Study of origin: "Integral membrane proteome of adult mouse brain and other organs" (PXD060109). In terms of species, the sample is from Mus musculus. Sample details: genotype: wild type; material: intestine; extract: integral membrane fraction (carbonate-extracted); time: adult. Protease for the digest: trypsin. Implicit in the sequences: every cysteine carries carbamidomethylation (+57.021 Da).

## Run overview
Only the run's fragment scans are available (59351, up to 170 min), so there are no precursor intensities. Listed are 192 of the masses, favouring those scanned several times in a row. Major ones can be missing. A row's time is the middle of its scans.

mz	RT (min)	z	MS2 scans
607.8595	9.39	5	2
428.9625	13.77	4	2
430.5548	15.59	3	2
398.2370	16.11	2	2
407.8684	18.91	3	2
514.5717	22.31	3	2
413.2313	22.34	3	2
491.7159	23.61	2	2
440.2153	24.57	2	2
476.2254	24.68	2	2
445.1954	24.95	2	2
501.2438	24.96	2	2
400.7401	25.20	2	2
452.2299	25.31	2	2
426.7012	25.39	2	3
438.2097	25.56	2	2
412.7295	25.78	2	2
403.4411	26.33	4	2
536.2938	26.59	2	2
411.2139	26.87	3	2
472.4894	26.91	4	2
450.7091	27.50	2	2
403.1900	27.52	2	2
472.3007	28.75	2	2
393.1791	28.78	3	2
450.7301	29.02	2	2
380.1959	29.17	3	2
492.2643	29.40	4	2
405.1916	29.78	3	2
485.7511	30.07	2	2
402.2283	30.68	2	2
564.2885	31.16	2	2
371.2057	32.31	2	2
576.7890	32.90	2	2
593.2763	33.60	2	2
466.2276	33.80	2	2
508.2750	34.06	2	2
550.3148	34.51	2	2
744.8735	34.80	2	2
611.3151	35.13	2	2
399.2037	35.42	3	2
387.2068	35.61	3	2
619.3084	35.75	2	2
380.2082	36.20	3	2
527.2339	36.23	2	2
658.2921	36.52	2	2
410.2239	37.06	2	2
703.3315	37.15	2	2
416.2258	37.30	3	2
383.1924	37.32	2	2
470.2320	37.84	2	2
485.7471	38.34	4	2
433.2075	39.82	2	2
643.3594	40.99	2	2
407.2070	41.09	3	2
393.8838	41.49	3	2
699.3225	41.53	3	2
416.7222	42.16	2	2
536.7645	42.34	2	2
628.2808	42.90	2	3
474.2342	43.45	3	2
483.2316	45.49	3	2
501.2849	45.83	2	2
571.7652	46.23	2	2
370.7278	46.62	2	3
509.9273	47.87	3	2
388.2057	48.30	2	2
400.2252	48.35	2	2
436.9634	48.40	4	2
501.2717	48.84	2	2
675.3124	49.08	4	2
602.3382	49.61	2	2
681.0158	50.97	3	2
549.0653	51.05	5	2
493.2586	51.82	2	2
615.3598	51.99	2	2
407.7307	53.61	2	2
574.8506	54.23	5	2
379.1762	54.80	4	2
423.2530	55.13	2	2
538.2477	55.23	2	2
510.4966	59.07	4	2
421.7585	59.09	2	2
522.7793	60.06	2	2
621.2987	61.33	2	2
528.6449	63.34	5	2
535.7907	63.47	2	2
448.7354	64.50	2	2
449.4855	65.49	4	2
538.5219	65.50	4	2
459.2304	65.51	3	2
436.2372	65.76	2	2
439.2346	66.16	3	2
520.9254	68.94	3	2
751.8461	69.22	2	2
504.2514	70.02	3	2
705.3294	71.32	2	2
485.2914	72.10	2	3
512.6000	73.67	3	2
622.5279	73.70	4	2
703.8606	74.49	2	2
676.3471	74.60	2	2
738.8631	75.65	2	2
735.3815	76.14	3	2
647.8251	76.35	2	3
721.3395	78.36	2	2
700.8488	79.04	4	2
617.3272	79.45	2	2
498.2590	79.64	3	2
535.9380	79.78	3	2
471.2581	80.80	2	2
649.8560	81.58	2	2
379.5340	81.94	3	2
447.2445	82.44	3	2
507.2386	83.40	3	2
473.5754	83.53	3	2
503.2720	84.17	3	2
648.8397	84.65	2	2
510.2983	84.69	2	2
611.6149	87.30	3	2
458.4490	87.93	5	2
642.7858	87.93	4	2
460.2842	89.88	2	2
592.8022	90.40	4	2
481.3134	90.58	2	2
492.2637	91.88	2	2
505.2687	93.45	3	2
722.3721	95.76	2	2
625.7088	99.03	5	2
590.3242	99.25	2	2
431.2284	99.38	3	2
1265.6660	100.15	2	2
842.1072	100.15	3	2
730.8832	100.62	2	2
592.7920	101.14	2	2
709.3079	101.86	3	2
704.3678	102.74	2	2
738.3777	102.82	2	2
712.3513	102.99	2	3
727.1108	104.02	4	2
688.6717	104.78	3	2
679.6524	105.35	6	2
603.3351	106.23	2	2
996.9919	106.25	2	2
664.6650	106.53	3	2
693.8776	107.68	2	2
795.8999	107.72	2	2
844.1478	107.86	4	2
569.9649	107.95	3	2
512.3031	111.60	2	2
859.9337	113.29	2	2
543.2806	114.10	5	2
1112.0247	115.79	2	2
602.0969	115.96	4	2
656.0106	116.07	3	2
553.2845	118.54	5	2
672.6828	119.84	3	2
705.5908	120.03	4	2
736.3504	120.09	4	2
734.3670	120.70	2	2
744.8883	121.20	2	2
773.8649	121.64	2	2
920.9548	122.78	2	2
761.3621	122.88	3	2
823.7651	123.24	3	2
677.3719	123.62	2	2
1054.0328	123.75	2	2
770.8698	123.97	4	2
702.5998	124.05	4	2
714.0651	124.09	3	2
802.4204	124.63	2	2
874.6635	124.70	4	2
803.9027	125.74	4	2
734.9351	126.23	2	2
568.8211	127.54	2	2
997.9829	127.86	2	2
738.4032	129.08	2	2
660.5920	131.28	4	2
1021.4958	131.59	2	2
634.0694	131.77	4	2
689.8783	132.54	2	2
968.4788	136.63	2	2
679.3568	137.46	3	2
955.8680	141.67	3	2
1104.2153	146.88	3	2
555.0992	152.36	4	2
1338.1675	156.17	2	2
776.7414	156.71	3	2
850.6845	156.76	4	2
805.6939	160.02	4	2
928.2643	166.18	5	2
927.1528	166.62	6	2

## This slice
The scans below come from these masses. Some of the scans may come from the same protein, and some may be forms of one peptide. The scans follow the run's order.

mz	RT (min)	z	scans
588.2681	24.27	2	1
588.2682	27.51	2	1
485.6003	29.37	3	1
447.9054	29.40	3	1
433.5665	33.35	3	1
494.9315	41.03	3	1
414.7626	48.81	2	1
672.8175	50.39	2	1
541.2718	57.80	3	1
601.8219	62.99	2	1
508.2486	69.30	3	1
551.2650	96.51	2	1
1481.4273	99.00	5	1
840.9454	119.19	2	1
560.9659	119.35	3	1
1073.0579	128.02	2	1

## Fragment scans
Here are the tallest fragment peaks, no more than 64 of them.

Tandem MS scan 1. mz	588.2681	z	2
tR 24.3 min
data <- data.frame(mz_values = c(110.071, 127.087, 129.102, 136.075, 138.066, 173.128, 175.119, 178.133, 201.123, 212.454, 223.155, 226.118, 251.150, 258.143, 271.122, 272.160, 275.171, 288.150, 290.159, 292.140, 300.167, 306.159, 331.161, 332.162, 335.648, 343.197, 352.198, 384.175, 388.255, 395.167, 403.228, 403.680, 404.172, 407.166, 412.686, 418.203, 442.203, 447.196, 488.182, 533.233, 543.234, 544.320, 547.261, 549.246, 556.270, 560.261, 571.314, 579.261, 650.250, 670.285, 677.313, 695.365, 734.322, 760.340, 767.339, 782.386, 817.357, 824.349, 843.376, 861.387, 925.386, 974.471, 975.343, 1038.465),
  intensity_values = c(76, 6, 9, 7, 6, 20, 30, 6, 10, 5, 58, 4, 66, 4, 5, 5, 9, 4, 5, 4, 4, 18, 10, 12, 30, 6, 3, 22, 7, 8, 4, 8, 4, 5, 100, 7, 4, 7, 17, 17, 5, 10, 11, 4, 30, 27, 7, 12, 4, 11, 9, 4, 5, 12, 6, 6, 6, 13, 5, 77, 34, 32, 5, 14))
Peak labels: {"H immonium": 110.071, "y1+": 175.119, "a2+": 223.155, "b2+": 251.150, "y2-H2O+": 288.150, "y2+": 306.159, "b3+": 352.198, "y4+": 549.246, "prec-CH4SO++": 556.270, "prec-H2O++": 579.261, "y6-CH4SO+": 760.340, "y7-CH4SO+": 861.387, "y7+": 925.386, "y8-CH4SO+": 974.471, "y8+": 1038.465}
Putative IDs:
1. HLTM[+15.9949]QNEMR, probability 0.99

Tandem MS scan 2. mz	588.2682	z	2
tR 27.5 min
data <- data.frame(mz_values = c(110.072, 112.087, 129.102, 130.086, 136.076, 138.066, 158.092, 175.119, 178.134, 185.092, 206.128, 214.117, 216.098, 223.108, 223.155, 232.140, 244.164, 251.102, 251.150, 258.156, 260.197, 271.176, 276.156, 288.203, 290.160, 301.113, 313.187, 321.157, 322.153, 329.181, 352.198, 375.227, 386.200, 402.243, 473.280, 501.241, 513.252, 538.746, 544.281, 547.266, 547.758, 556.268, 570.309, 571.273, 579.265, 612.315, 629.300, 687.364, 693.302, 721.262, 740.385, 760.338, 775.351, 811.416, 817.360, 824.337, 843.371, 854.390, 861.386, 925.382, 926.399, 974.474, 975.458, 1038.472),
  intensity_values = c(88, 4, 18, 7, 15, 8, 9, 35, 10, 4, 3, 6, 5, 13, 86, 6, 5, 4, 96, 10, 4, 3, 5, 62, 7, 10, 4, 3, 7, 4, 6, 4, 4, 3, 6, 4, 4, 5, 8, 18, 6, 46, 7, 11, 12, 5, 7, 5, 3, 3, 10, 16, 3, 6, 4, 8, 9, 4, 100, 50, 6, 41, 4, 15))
Same precursor as scan 1, but 3 min later. A modification may sit on another residue here, which would move the fragments between the two sites. Shared peaks include that scan's b2+, b3+, y1+, y7+ and y8+.
Peak labels: {"H immonium": 110.072, "R-NH3 immonium": 112.087, "y1-NH3+": 158.092, "y1+": 175.119, "a2+": 223.155, "b2+": 251.150, "y2-CH4SO+": 258.156, "y2+": 322.153, "b3+": 352.198, "y4-CH4SO+": 501.241, "prec-CH4SO++": 556.268, "prec-H2O++": 579.265, "y5-CH4SO+": 629.300, "y5+": 693.302, "y6-CH4SO+": 760.338, "y6+": 824.337, "b7+": 854.390, "y7-CH4SO+": 861.386, "y7+": 925.382, "y8-CH4SO+": 974.474, "y8+": 1038.472}
Putative IDs:
1. HLTMQNEM[+15.9949]R, probability 0.98

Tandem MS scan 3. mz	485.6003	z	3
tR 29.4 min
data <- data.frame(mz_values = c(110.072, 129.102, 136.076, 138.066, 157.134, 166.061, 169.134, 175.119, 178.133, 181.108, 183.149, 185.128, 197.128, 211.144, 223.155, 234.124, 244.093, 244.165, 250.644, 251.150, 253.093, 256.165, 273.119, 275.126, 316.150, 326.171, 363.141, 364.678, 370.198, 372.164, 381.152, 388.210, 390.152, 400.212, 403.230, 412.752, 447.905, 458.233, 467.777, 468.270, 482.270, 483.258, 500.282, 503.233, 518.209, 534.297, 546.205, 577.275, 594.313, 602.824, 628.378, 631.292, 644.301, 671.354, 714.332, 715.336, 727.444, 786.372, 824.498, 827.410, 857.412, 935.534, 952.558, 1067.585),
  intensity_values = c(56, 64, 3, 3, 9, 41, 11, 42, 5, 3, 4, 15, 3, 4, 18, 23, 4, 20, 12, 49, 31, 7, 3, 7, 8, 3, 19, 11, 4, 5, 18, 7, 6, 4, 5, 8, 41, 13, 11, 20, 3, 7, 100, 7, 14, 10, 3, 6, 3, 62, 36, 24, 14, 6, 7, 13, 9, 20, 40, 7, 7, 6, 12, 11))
Peak labels: {"H immonium": 110.072, "PV-CO internal": 169.134, "y1+": 175.119, "PL-CO internal": 183.149, "PV internal": 197.128, "PL internal": 211.144, "a2+": 223.155, "DQ internal": 244.093, "y4++": 250.644, "b2+": 251.150, "HD internal": 253.093, "y2-NH3+": 273.119, "HH internal": 275.126, "b5++": 316.150, "PLD internal": 326.171, "b6++": 364.678, "b3-H2O+": 370.198, "HDQ internal": 381.152, "b3+": 388.210, "HHD internal": 390.152, "y3+": 403.230, "y7++": 412.752, "y11+++": 447.905, "y8-H2O++": 467.777, "y8-NH3++": 468.270, "y4-H2O+": 482.270, "y4-NH3+": 483.258, "y4+": 500.282, "b4+": 503.233, "HHDQ internal": 518.209, "y9++": 534.297, "y10-NH3++": 594.313, "y10++": 602.824, "y5+": 628.378, "b5+": 631.292, "y11++": 671.354, "y6+": 727.444, "y7+": 824.498, "b7+": 827.410, "y8-NH3+": 935.534, "y8+": 952.558, "y9+": 1067.585}
Putative IDs:
1. IHHDQPVKPLDR, probability 0.99
Apparently also in the isolation window: LAAAGEPEGR, 2+, precursor 485.75. Ions: b2+ 185.128, b3+ 256.165, y4+ 458.233, y6+ 644.301, y7+ 715.336, y8+ 786.372, y9+ 857.412

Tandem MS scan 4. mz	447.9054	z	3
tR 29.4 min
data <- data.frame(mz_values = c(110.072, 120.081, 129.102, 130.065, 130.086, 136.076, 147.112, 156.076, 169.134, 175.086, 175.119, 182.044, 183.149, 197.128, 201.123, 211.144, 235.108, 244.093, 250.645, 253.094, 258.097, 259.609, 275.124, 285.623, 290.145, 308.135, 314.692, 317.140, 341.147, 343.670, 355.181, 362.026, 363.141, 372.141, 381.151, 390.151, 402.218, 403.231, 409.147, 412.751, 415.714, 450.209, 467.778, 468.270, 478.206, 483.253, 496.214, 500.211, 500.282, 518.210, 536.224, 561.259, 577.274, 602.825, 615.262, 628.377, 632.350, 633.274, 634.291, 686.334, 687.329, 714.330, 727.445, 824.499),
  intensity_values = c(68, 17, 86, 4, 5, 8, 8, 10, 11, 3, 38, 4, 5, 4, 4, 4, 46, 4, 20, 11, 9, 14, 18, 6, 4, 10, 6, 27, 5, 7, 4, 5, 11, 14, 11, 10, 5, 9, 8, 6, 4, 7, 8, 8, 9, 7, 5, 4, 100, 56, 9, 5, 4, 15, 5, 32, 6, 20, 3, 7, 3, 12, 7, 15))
Relative to scan 3, this peptide measures about 113.08 Da lighter. The peaks in common include that scan's y3+, y4+, y4++, y5+, y6+, y7+, y7++ and y10++. Shifted by that mass, divided by the ion's charge: scan 3's b3+ to 275.124 (b2+ here), b4+ to 390.151 (b3+ here), b5+ to 518.210 (b4+ here), b5++ to 259.609 (b4++ here), b6++ to 308.135 (b5++ here).
Peak labels: {"H immonium": 110.072, "PV-CO internal": 169.134, "y1+": 175.119, "PL-CO internal": 183.149, "PV internal": 197.128, "PL internal": 211.144, "DQ internal": 244.093, "y4++": 250.645, "HD internal": 253.094, "b4++": 259.609, "b2+": 275.124, "y2+": 290.145, "b5++": 308.135, "y5++": 314.692, "DQP internal": 341.147, "b3-H2O+": 372.141, "HDQ internal": 381.151, "b3+": 390.151, "y10+++": 402.218, "y3+": 403.231, "y7++": 412.751, "y8-H2O++": 467.778, "y8-NH3++": 468.270, "HDQP internal": 478.206, "y4-NH3+": 483.253, "y4+": 500.282, "b4+": 518.210, "y10++": 602.825, "b5+": 615.262, "y5+": 628.377, "a6+": 686.334, "b6+": 714.330, "y6+": 727.445, "y7+": 824.499}
Putative IDs:
1. HHDQPVKPLDR, probability 0.99

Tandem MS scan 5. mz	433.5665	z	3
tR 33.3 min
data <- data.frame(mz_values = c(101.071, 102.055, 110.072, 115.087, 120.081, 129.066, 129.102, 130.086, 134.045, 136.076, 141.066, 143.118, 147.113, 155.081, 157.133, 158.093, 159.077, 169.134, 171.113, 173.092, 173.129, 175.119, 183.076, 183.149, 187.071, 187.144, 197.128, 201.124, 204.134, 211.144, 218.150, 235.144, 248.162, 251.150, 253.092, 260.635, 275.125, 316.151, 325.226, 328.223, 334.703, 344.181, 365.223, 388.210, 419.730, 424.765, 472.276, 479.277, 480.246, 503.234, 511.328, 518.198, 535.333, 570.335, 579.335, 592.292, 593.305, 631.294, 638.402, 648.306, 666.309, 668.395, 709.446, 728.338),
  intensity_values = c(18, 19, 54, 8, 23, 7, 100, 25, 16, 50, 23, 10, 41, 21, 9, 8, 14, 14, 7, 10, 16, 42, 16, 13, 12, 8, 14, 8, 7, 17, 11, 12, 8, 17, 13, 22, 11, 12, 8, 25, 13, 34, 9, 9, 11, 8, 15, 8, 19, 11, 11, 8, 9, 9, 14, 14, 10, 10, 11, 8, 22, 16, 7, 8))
Relative to scan 3, this peptide measures about 156.10 Da lighter. Shared peaks include that scan's b2+, b3+, b4+, b5+ and b5++. Shifted by that mass, divided by the ion's charge: scan 3's y4+ to 344.181 (y3+ here), y5+ to 472.276 (y4+ here), y7+ to 668.395 (y6+ here), y7++ to 334.703 (y6++ here), y11++ to 593.305 (y10++ here).
Peak labels: {"Q immonium": 101.071, "H immonium": 110.072, "y1+": 134.045, "b2+": 251.150, "b5++": 316.151, "PVK internal": 325.226, "y6++": 334.703, "y3+": 344.181, "b3+": 388.210, "y4+": 472.276, "b4+": 503.234, "y10++": 593.305, "b5+": 631.294, "y6+": 668.395, "b6+": 728.338}
Putative IDs:
1. IHHDQPVKPLD, probability 0.99

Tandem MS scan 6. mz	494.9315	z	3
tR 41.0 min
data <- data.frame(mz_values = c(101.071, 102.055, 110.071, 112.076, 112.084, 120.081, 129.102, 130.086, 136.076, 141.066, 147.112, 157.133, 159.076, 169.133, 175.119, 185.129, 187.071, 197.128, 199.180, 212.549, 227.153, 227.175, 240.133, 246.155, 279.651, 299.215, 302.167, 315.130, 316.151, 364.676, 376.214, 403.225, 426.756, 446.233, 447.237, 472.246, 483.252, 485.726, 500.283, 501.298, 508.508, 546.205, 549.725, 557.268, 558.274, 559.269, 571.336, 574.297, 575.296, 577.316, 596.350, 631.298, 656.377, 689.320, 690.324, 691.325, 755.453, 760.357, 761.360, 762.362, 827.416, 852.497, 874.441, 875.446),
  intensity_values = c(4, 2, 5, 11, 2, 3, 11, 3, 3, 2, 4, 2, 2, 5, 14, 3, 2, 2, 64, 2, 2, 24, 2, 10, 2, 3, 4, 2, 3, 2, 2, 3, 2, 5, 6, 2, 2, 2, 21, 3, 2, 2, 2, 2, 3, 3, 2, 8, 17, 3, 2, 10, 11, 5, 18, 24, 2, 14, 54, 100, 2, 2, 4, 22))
Peak labels: {"Q immonium": 101.071, "H immonium": 110.071, "y1+": 175.119, "b5++": 316.151, "b6++": 364.676, "y3+": 403.225, "y7++": 426.756, "y4-NH3+": 483.252, "y4+": 500.283, "b5+": 631.298, "y5+": 656.377, "y6+": 755.453, "b7+": 827.416, "y7+": 852.497}
Putative IDs:
1. IHHDQPVK[+27.9949]PLDR, probability 0.40

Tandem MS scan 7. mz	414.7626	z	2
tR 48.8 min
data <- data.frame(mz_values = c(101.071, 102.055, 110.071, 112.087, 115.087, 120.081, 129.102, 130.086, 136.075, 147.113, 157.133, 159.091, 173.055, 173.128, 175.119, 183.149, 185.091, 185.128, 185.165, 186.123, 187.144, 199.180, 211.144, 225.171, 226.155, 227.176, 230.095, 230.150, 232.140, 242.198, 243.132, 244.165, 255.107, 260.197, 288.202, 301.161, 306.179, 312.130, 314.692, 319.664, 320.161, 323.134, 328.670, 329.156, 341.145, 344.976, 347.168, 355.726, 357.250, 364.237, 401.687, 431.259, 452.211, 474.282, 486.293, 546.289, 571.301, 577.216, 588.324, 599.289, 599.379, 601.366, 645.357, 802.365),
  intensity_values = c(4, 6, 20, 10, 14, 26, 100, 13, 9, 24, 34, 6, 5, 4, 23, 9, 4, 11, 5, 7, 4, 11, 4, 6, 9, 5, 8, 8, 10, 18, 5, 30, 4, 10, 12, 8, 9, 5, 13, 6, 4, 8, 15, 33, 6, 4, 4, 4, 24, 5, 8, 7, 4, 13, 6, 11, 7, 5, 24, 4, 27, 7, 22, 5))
Peak labels: {"E immonium": 102.055, "y1-H2O+": 129.102, "y1-NH3+": 130.086, "y1+": 147.113, "y2-H2O+": 226.155, "b2+": 230.150, "y2+": 244.165, "y6-NH3++": 355.726, "y3+": 357.250, "y6++": 364.237, "y4+": 486.293, "y5+": 599.379}
Putative IDs:
1. TKLELPK, probability 0.99

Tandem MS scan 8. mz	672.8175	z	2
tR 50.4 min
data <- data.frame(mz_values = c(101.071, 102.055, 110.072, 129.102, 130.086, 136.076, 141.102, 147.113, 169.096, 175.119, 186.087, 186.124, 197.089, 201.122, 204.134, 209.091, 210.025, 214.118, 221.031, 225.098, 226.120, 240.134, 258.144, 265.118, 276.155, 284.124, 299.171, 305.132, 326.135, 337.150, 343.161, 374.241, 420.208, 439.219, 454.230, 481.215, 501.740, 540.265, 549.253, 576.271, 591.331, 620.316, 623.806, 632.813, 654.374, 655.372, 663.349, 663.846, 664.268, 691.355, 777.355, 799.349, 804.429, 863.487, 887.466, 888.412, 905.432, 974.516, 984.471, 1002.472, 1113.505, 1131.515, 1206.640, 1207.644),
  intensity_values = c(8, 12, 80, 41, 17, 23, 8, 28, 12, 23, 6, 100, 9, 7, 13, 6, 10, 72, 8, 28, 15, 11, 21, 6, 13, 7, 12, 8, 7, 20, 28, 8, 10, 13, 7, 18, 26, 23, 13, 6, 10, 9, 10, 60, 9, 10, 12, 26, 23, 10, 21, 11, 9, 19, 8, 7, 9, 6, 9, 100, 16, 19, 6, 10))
Peak labels: {"Q immonium": 101.071, "E immonium": 102.055, "y1-H2O+": 129.102, "y1-NH3+": 130.086, "y1+": 147.113, "a2+": 186.124, "y2+": 204.134, "b2+": 214.118, "PQ internal": 226.120, "b3-NH3+": 326.135, "b3+": 343.161, "y4+": 420.208, "VEPQ internal": 454.230, "y9++": 501.740, "y5+": 549.253, "b6-H2O+": 663.349, "y7+": 777.355, "y9-H2O+": 984.471, "y9+": 1002.472, "y10-H2O+": 1113.505, "y10+": 1131.515}
Putative IDs:
1. NVEPQLDETDGK, probability 0.99
Apparently also in the isolation window: HSQQPLITYEK, 2+, precursor 672.35. Ions: b2+ 225.098, y2+ 276.155, y3+ 439.219, b4+ 481.215, y4+ 540.265, b6+ 691.355, y7+ 863.487, y10+ 1206.640

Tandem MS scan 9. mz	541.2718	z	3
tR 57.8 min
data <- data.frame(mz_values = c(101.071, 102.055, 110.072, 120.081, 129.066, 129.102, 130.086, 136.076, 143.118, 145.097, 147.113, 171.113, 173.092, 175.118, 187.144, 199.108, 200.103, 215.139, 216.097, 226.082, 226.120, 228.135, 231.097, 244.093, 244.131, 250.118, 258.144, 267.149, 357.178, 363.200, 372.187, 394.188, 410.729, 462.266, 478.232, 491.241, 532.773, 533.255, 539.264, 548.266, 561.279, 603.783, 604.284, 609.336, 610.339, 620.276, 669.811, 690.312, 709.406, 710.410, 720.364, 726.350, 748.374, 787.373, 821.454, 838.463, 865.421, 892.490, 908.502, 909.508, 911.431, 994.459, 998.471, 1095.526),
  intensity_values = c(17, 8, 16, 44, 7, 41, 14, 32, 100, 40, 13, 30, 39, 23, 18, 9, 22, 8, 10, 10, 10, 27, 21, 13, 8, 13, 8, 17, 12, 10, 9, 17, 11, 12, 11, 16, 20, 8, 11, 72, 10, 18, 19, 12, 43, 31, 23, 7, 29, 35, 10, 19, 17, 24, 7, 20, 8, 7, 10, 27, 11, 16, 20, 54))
Peak labels: {"E immonium": 102.055, "Y immonium": 136.076, "a2+": 143.118, "b2+": 171.113, "y1+": 175.118, "INE internal": 357.178, "y4+": 491.241, "y9-H2O++": 539.264, "y9++": 548.266, "y10-H2O++": 603.783, "y10-NH3++": 604.284, "y5+": 620.276, "y11++": 669.811, "y12++": 726.350, "y6+": 748.374, "y7+": 911.431, "y8+": 998.471, "y9+": 1095.526}
Putative IDs:
1. AVINEPSYKENAMR, probability 0.99
Apparently also in the isolation window: TAAQVFVSTR, 2+, precursor 540.30. Ions: b2+ 173.092, b3+ 244.131, y3+ 363.200, b4+ 372.187, y4+ 462.266, y5+ 609.336

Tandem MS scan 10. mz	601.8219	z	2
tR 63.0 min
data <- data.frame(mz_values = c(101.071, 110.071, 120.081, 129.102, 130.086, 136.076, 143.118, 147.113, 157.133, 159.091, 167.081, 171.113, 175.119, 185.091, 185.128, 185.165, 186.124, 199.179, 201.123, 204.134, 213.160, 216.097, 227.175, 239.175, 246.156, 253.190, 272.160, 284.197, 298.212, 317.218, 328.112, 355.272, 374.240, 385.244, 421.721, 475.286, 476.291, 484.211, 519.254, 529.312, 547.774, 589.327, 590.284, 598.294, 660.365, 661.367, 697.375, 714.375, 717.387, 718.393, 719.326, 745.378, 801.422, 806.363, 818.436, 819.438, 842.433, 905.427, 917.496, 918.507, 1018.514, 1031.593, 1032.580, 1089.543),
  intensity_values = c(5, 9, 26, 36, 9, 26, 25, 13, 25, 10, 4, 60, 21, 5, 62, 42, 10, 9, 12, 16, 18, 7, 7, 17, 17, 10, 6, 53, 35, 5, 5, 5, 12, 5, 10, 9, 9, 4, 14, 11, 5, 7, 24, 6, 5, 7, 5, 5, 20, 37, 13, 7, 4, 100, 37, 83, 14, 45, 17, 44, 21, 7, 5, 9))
Peak labels: {"a2+": 157.133, "y1+": 175.119, "b2+": 185.128, "AGS internal": 216.097, "y2+": 246.156, "b3+": 298.212, "y5+": 519.254, "y6+": 590.284, "y7+": 719.326, "y8+": 806.363, "y9+": 905.427, "y10+": 1018.514, "y11+": 1089.543}
Putative IDs:
1. IALVSEAGSEAR, probability 0.99
Apparently also in the isolation window: VAIVTGANTGIGK, 2+, precursor 600.85. Ions: y1+ 147.113, b2+ 171.113, y2+ 204.134, b3+ 284.197, y3+ 317.218, y4+ 374.240, y5+ 475.286, y6+ 589.327, y7+ 660.365, y8+ 717.387, y9+ 818.436

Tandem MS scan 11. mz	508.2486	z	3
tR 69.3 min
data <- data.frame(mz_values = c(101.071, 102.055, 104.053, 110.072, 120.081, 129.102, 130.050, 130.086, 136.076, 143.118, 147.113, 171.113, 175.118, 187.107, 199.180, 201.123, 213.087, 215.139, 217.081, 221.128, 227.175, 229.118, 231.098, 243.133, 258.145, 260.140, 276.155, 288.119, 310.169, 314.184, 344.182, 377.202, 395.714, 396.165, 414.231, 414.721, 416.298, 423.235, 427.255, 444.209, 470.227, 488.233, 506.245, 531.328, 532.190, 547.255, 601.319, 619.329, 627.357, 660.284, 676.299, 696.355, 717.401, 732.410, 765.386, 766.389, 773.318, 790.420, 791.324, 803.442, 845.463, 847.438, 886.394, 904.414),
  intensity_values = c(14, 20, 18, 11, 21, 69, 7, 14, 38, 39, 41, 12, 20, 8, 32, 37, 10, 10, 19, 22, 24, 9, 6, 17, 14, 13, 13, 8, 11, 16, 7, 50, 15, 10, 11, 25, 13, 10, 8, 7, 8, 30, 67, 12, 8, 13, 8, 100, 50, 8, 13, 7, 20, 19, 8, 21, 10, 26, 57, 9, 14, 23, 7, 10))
Peak labels: {"E immonium": 102.055, "M immonium": 104.053, "y1-H2O+": 129.102, "y1-NH3+": 130.086, "y1+": 147.113, "IL-CO internal": 199.180, "DI-CO internal": 201.123, "ET-H2O internal": 213.087, "LE-CO internal": 215.139, "SE internal": 217.081, "IL internal": 227.175, "DI internal": 229.118, "ET internal": 231.098, "LE internal": 243.133, "y2-H2O+": 258.145, "b2+": 260.140, "y2+": 276.155, "SEA internal": 288.119, "y5++": 310.169, "LET internal": 344.182, "y3+": 377.202, "b7++": 396.165, "y4-H2O+": 488.233, "y4+": 506.245, "b5+": 547.255, "y5-H2O+": 601.319, "y5+": 619.329, "b6+": 676.299, "y12++": 696.355, "y6+": 732.410, "b7-H2O+": 773.318, "b7+": 791.324, "y7+": 847.438, "b8-H2O+": 886.394, "b8+": 904.414}
Putative IDs:
1. MKSEAEDILETEK, probability 0.99

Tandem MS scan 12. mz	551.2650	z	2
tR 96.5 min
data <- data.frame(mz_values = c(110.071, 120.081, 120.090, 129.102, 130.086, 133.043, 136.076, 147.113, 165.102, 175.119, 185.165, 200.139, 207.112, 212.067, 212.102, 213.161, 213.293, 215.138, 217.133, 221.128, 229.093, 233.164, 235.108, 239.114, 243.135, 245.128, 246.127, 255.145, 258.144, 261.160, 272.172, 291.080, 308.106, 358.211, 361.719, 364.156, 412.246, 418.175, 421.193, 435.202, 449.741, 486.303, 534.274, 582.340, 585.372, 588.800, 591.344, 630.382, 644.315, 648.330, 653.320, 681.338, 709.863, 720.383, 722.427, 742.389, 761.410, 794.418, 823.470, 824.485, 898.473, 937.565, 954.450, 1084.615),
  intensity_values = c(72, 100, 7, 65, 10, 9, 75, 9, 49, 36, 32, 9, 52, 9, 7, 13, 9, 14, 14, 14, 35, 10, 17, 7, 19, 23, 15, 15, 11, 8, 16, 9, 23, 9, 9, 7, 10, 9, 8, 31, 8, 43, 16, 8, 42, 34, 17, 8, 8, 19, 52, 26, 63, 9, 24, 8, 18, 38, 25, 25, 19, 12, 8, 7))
Peak labels: {"F immonium": 120.081, "y1-H2O+": 129.102, "y1-NH3+": 130.086, "C(cam) immonium": 133.043, "y1+": 147.113, "y2-NH3+": 258.144, "b2+": 308.106, "y3-NH3+": 418.175, "b3+": 421.193, "y3+": 435.202, "y4+": 534.274, "y5+": 681.338, "y6+": 794.418, "y7+": 954.450}
Putative IDs:
1. FCLFVCQK, probability 0.99

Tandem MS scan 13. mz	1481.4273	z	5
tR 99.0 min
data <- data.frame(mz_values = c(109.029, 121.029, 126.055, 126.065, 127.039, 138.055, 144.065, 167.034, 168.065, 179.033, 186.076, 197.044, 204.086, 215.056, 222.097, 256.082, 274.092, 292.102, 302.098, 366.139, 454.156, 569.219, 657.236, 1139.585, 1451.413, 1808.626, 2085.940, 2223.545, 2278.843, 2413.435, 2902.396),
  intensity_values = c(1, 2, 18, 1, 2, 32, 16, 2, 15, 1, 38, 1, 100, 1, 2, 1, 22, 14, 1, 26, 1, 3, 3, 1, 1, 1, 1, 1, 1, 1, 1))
Peak labels: no assignments
Putative IDs: unidentified

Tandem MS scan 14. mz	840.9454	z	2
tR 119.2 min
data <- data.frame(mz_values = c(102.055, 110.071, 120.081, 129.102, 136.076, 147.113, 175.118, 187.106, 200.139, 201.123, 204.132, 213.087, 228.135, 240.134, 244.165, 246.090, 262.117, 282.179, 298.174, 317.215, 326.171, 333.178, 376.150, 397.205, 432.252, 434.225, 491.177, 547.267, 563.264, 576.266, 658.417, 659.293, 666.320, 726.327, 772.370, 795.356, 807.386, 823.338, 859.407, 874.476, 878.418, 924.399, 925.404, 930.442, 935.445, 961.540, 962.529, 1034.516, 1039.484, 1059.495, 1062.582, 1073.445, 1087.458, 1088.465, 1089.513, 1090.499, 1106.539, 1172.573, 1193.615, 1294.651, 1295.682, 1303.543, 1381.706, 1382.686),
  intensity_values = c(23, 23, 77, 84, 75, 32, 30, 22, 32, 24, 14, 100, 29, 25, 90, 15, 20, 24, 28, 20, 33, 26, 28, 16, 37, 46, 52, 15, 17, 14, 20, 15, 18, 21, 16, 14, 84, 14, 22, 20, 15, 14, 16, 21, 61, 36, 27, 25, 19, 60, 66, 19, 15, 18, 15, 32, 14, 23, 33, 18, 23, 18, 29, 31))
Peak labels: {"y1+": 175.118, "b2+": 187.106, "b3-H2O+": 282.179, "y4+": 432.252, "y6+": 658.417, "b8+": 807.386, "y9+": 961.540, "y10+": 1062.582, "y11+": 1193.615, "y12+": 1294.651, "y13+": 1381.706}
Putative IDs:
1. VSISTMTSTDLLSAVR, probability 0.99
Apparently also in the isolation window: KQSAEDLSAEIFNYEEYCVPK, 3+, precursor 840.73. Ions: y1+ 147.113, y2+ 244.165, b6+ 659.293, y5+ 666.320, b8+ 859.407, b9+ 930.442, b10+ 1059.495, b11+ 1172.573

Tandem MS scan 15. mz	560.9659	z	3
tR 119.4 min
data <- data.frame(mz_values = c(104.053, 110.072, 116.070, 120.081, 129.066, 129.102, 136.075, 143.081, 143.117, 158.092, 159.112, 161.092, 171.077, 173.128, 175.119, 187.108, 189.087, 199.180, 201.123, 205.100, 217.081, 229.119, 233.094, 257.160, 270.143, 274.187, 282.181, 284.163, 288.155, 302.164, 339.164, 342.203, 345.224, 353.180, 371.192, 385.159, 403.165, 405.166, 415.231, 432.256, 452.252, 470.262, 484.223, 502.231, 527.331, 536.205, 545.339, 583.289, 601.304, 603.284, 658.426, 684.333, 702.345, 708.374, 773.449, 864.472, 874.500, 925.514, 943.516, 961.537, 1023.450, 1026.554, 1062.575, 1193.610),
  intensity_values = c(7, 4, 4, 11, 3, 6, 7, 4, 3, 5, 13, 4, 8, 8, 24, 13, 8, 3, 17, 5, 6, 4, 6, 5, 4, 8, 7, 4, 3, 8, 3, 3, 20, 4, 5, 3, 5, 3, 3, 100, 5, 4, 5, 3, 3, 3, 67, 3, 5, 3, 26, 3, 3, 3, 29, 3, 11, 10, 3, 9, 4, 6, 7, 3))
Same neutral mass as scan 14, at another charge and at about the same time. Shared peaks include that scan's b2+, y1+, y4+, y6+, y9+, y10+ and y11+.
Peak labels: {"M immonium": 104.053, "y1-NH3+": 158.092, "a2+": 159.112, "ST-CO internal": 161.092, "ST-H2O internal": 171.077, "SI-CO internal": 173.128, "y1+": 175.119, "b2+": 187.108, "ST internal": 189.087, "SI internal": 201.123, "TM-CO internal": 205.100, "TD internal": 217.081, "DL internal": 229.119, "TM internal": 233.094, "y2-NH3+": 257.160, "SIS-H2O internal": 270.143, "y2+": 274.187, "b3-H2O+": 282.181, "SIS internal": 288.155, "DLL internal": 342.203, "y3+": 345.224, "y4-NH3+": 415.231, "y4+": 432.256, "b5-H2O+": 470.262, "y5-H2O+": 527.331, "y5+": 545.339, "b6-H2O+": 601.304, "y6+": 658.426, "b7-H2O+": 702.345, "y7+": 773.449, "y8+": 874.500, "y9-H2O+": 943.516, "y9+": 961.537, "y10+": 1062.575, "y11+": 1193.610}
Putative IDs:
1. VSISTMTSTDLLSAVR, probability 0.99

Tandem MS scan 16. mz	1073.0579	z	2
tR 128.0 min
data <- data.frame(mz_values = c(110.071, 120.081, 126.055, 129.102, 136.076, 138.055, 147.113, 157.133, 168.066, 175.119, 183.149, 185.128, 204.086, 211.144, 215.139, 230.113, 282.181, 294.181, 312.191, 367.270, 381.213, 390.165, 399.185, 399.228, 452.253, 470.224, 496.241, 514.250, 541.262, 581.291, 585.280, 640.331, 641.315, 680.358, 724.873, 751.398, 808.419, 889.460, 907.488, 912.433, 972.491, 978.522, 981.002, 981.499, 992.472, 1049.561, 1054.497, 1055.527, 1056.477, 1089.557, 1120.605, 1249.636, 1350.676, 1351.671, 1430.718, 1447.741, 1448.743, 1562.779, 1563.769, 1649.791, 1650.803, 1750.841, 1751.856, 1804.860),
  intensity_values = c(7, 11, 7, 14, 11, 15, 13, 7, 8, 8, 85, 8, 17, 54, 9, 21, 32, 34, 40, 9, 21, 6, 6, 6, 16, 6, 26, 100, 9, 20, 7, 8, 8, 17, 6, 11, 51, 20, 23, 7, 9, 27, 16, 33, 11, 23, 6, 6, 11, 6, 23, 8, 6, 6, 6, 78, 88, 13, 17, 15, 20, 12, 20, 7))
Peak labels: {"F immonium": 120.081, "y1-H2O+": 129.102, "y1+": 147.113, "a2+": 157.133, "PI-CO internal": 183.149, "b2+": 185.128, "PI internal": 211.144, "IT internal": 215.139, "b3+": 282.181, "y2+": 294.181, "PIT internal": 312.191, "y3+": 381.213, "PTEA internal": 399.185, "y4+": 452.253, "PTEAA internal": 470.224, "PITSD internal": 514.250, "PTEAAA internal": 541.262, "y5+": 581.291, "y6+": 680.358, "y7+": 751.398, "y8+": 808.419, "y9+": 907.488, "y20-NH3++": 972.491, "y10+": 978.522, "y20++": 981.002, "y20++ 13C": 981.499, "y11+": 1049.561, "y12+": 1120.605, "y13+": 1249.636, "y14+": 1350.676, "y14+ 13C": 1351.671, "y15-NH3+": 1430.718, "y15+": 1447.741, "y15+ 13C": 1448.743, "y16+": 1562.779, "y17+": 1649.791, "y17+ 13C": 1650.803, "y18+": 1750.841, "y18+ 13C": 1751.856}
Putative IDs:
1. LAPITSDPTEAAAVGAVEASFK, probability 0.99

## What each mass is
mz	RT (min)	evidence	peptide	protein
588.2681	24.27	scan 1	HLTM[+15.9949]QNEMR	Plgrkt
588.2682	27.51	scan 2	HLTMQNEM[+15.9949]R	Plgrkt
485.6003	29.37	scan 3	IHHDQPVKPLDR	Ugt2a3 (or a close relative)
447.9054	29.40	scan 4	HHDQPVKPLDR	Ugt2a3 (or a close relative)
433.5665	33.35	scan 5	IHHDQPVKPLD	Ugt2a3 (or a close relative)
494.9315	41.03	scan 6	IHHDQPVK[+27.9949]PLDR (only a guess)	Ugt2a3 (or a close relative), if the peptide is right
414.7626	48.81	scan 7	TKLELPK	Plgrkt
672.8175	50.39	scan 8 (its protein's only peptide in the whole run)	NVEPQLDETDGK	Xkr9 (rests on one peptide)
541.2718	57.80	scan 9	AVINEPSYKENAMR	Ugt2a3
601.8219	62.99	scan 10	IALVSEAGSEAR	Tmem63a
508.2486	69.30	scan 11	MKSEAEDILETEK	Plgrkt
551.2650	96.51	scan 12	FCLFVCQK	Ugt2a3
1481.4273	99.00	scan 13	not assigned	-
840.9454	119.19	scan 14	VSISTMTSTDLLSAVR	Ugt2a3
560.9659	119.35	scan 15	VSISTMTSTDLLSAVR	Ugt2a3
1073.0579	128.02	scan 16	LAPITSDPTEAAAVGAVEASFK	Pkm

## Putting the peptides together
- Scans 1, 2, 7 and 11: 3 peptides of Plasminogen receptor (KT) (Plgrkt, Q9D3P8). These scans cover residues 31-39 and 106-125 of its 147 residues.
- Scans 3, 4, 5, 9, 12, 14 and 15: 6 peptides of UDP-glucuronosyltransferase 2A3 (Ugt2a3, Q8BWQ1). These scans cover residues 415-444, 448-459 and 511-518 of its 534 residues. 3 of the peptides could also come from a close relative. Scan 6 may belong here too.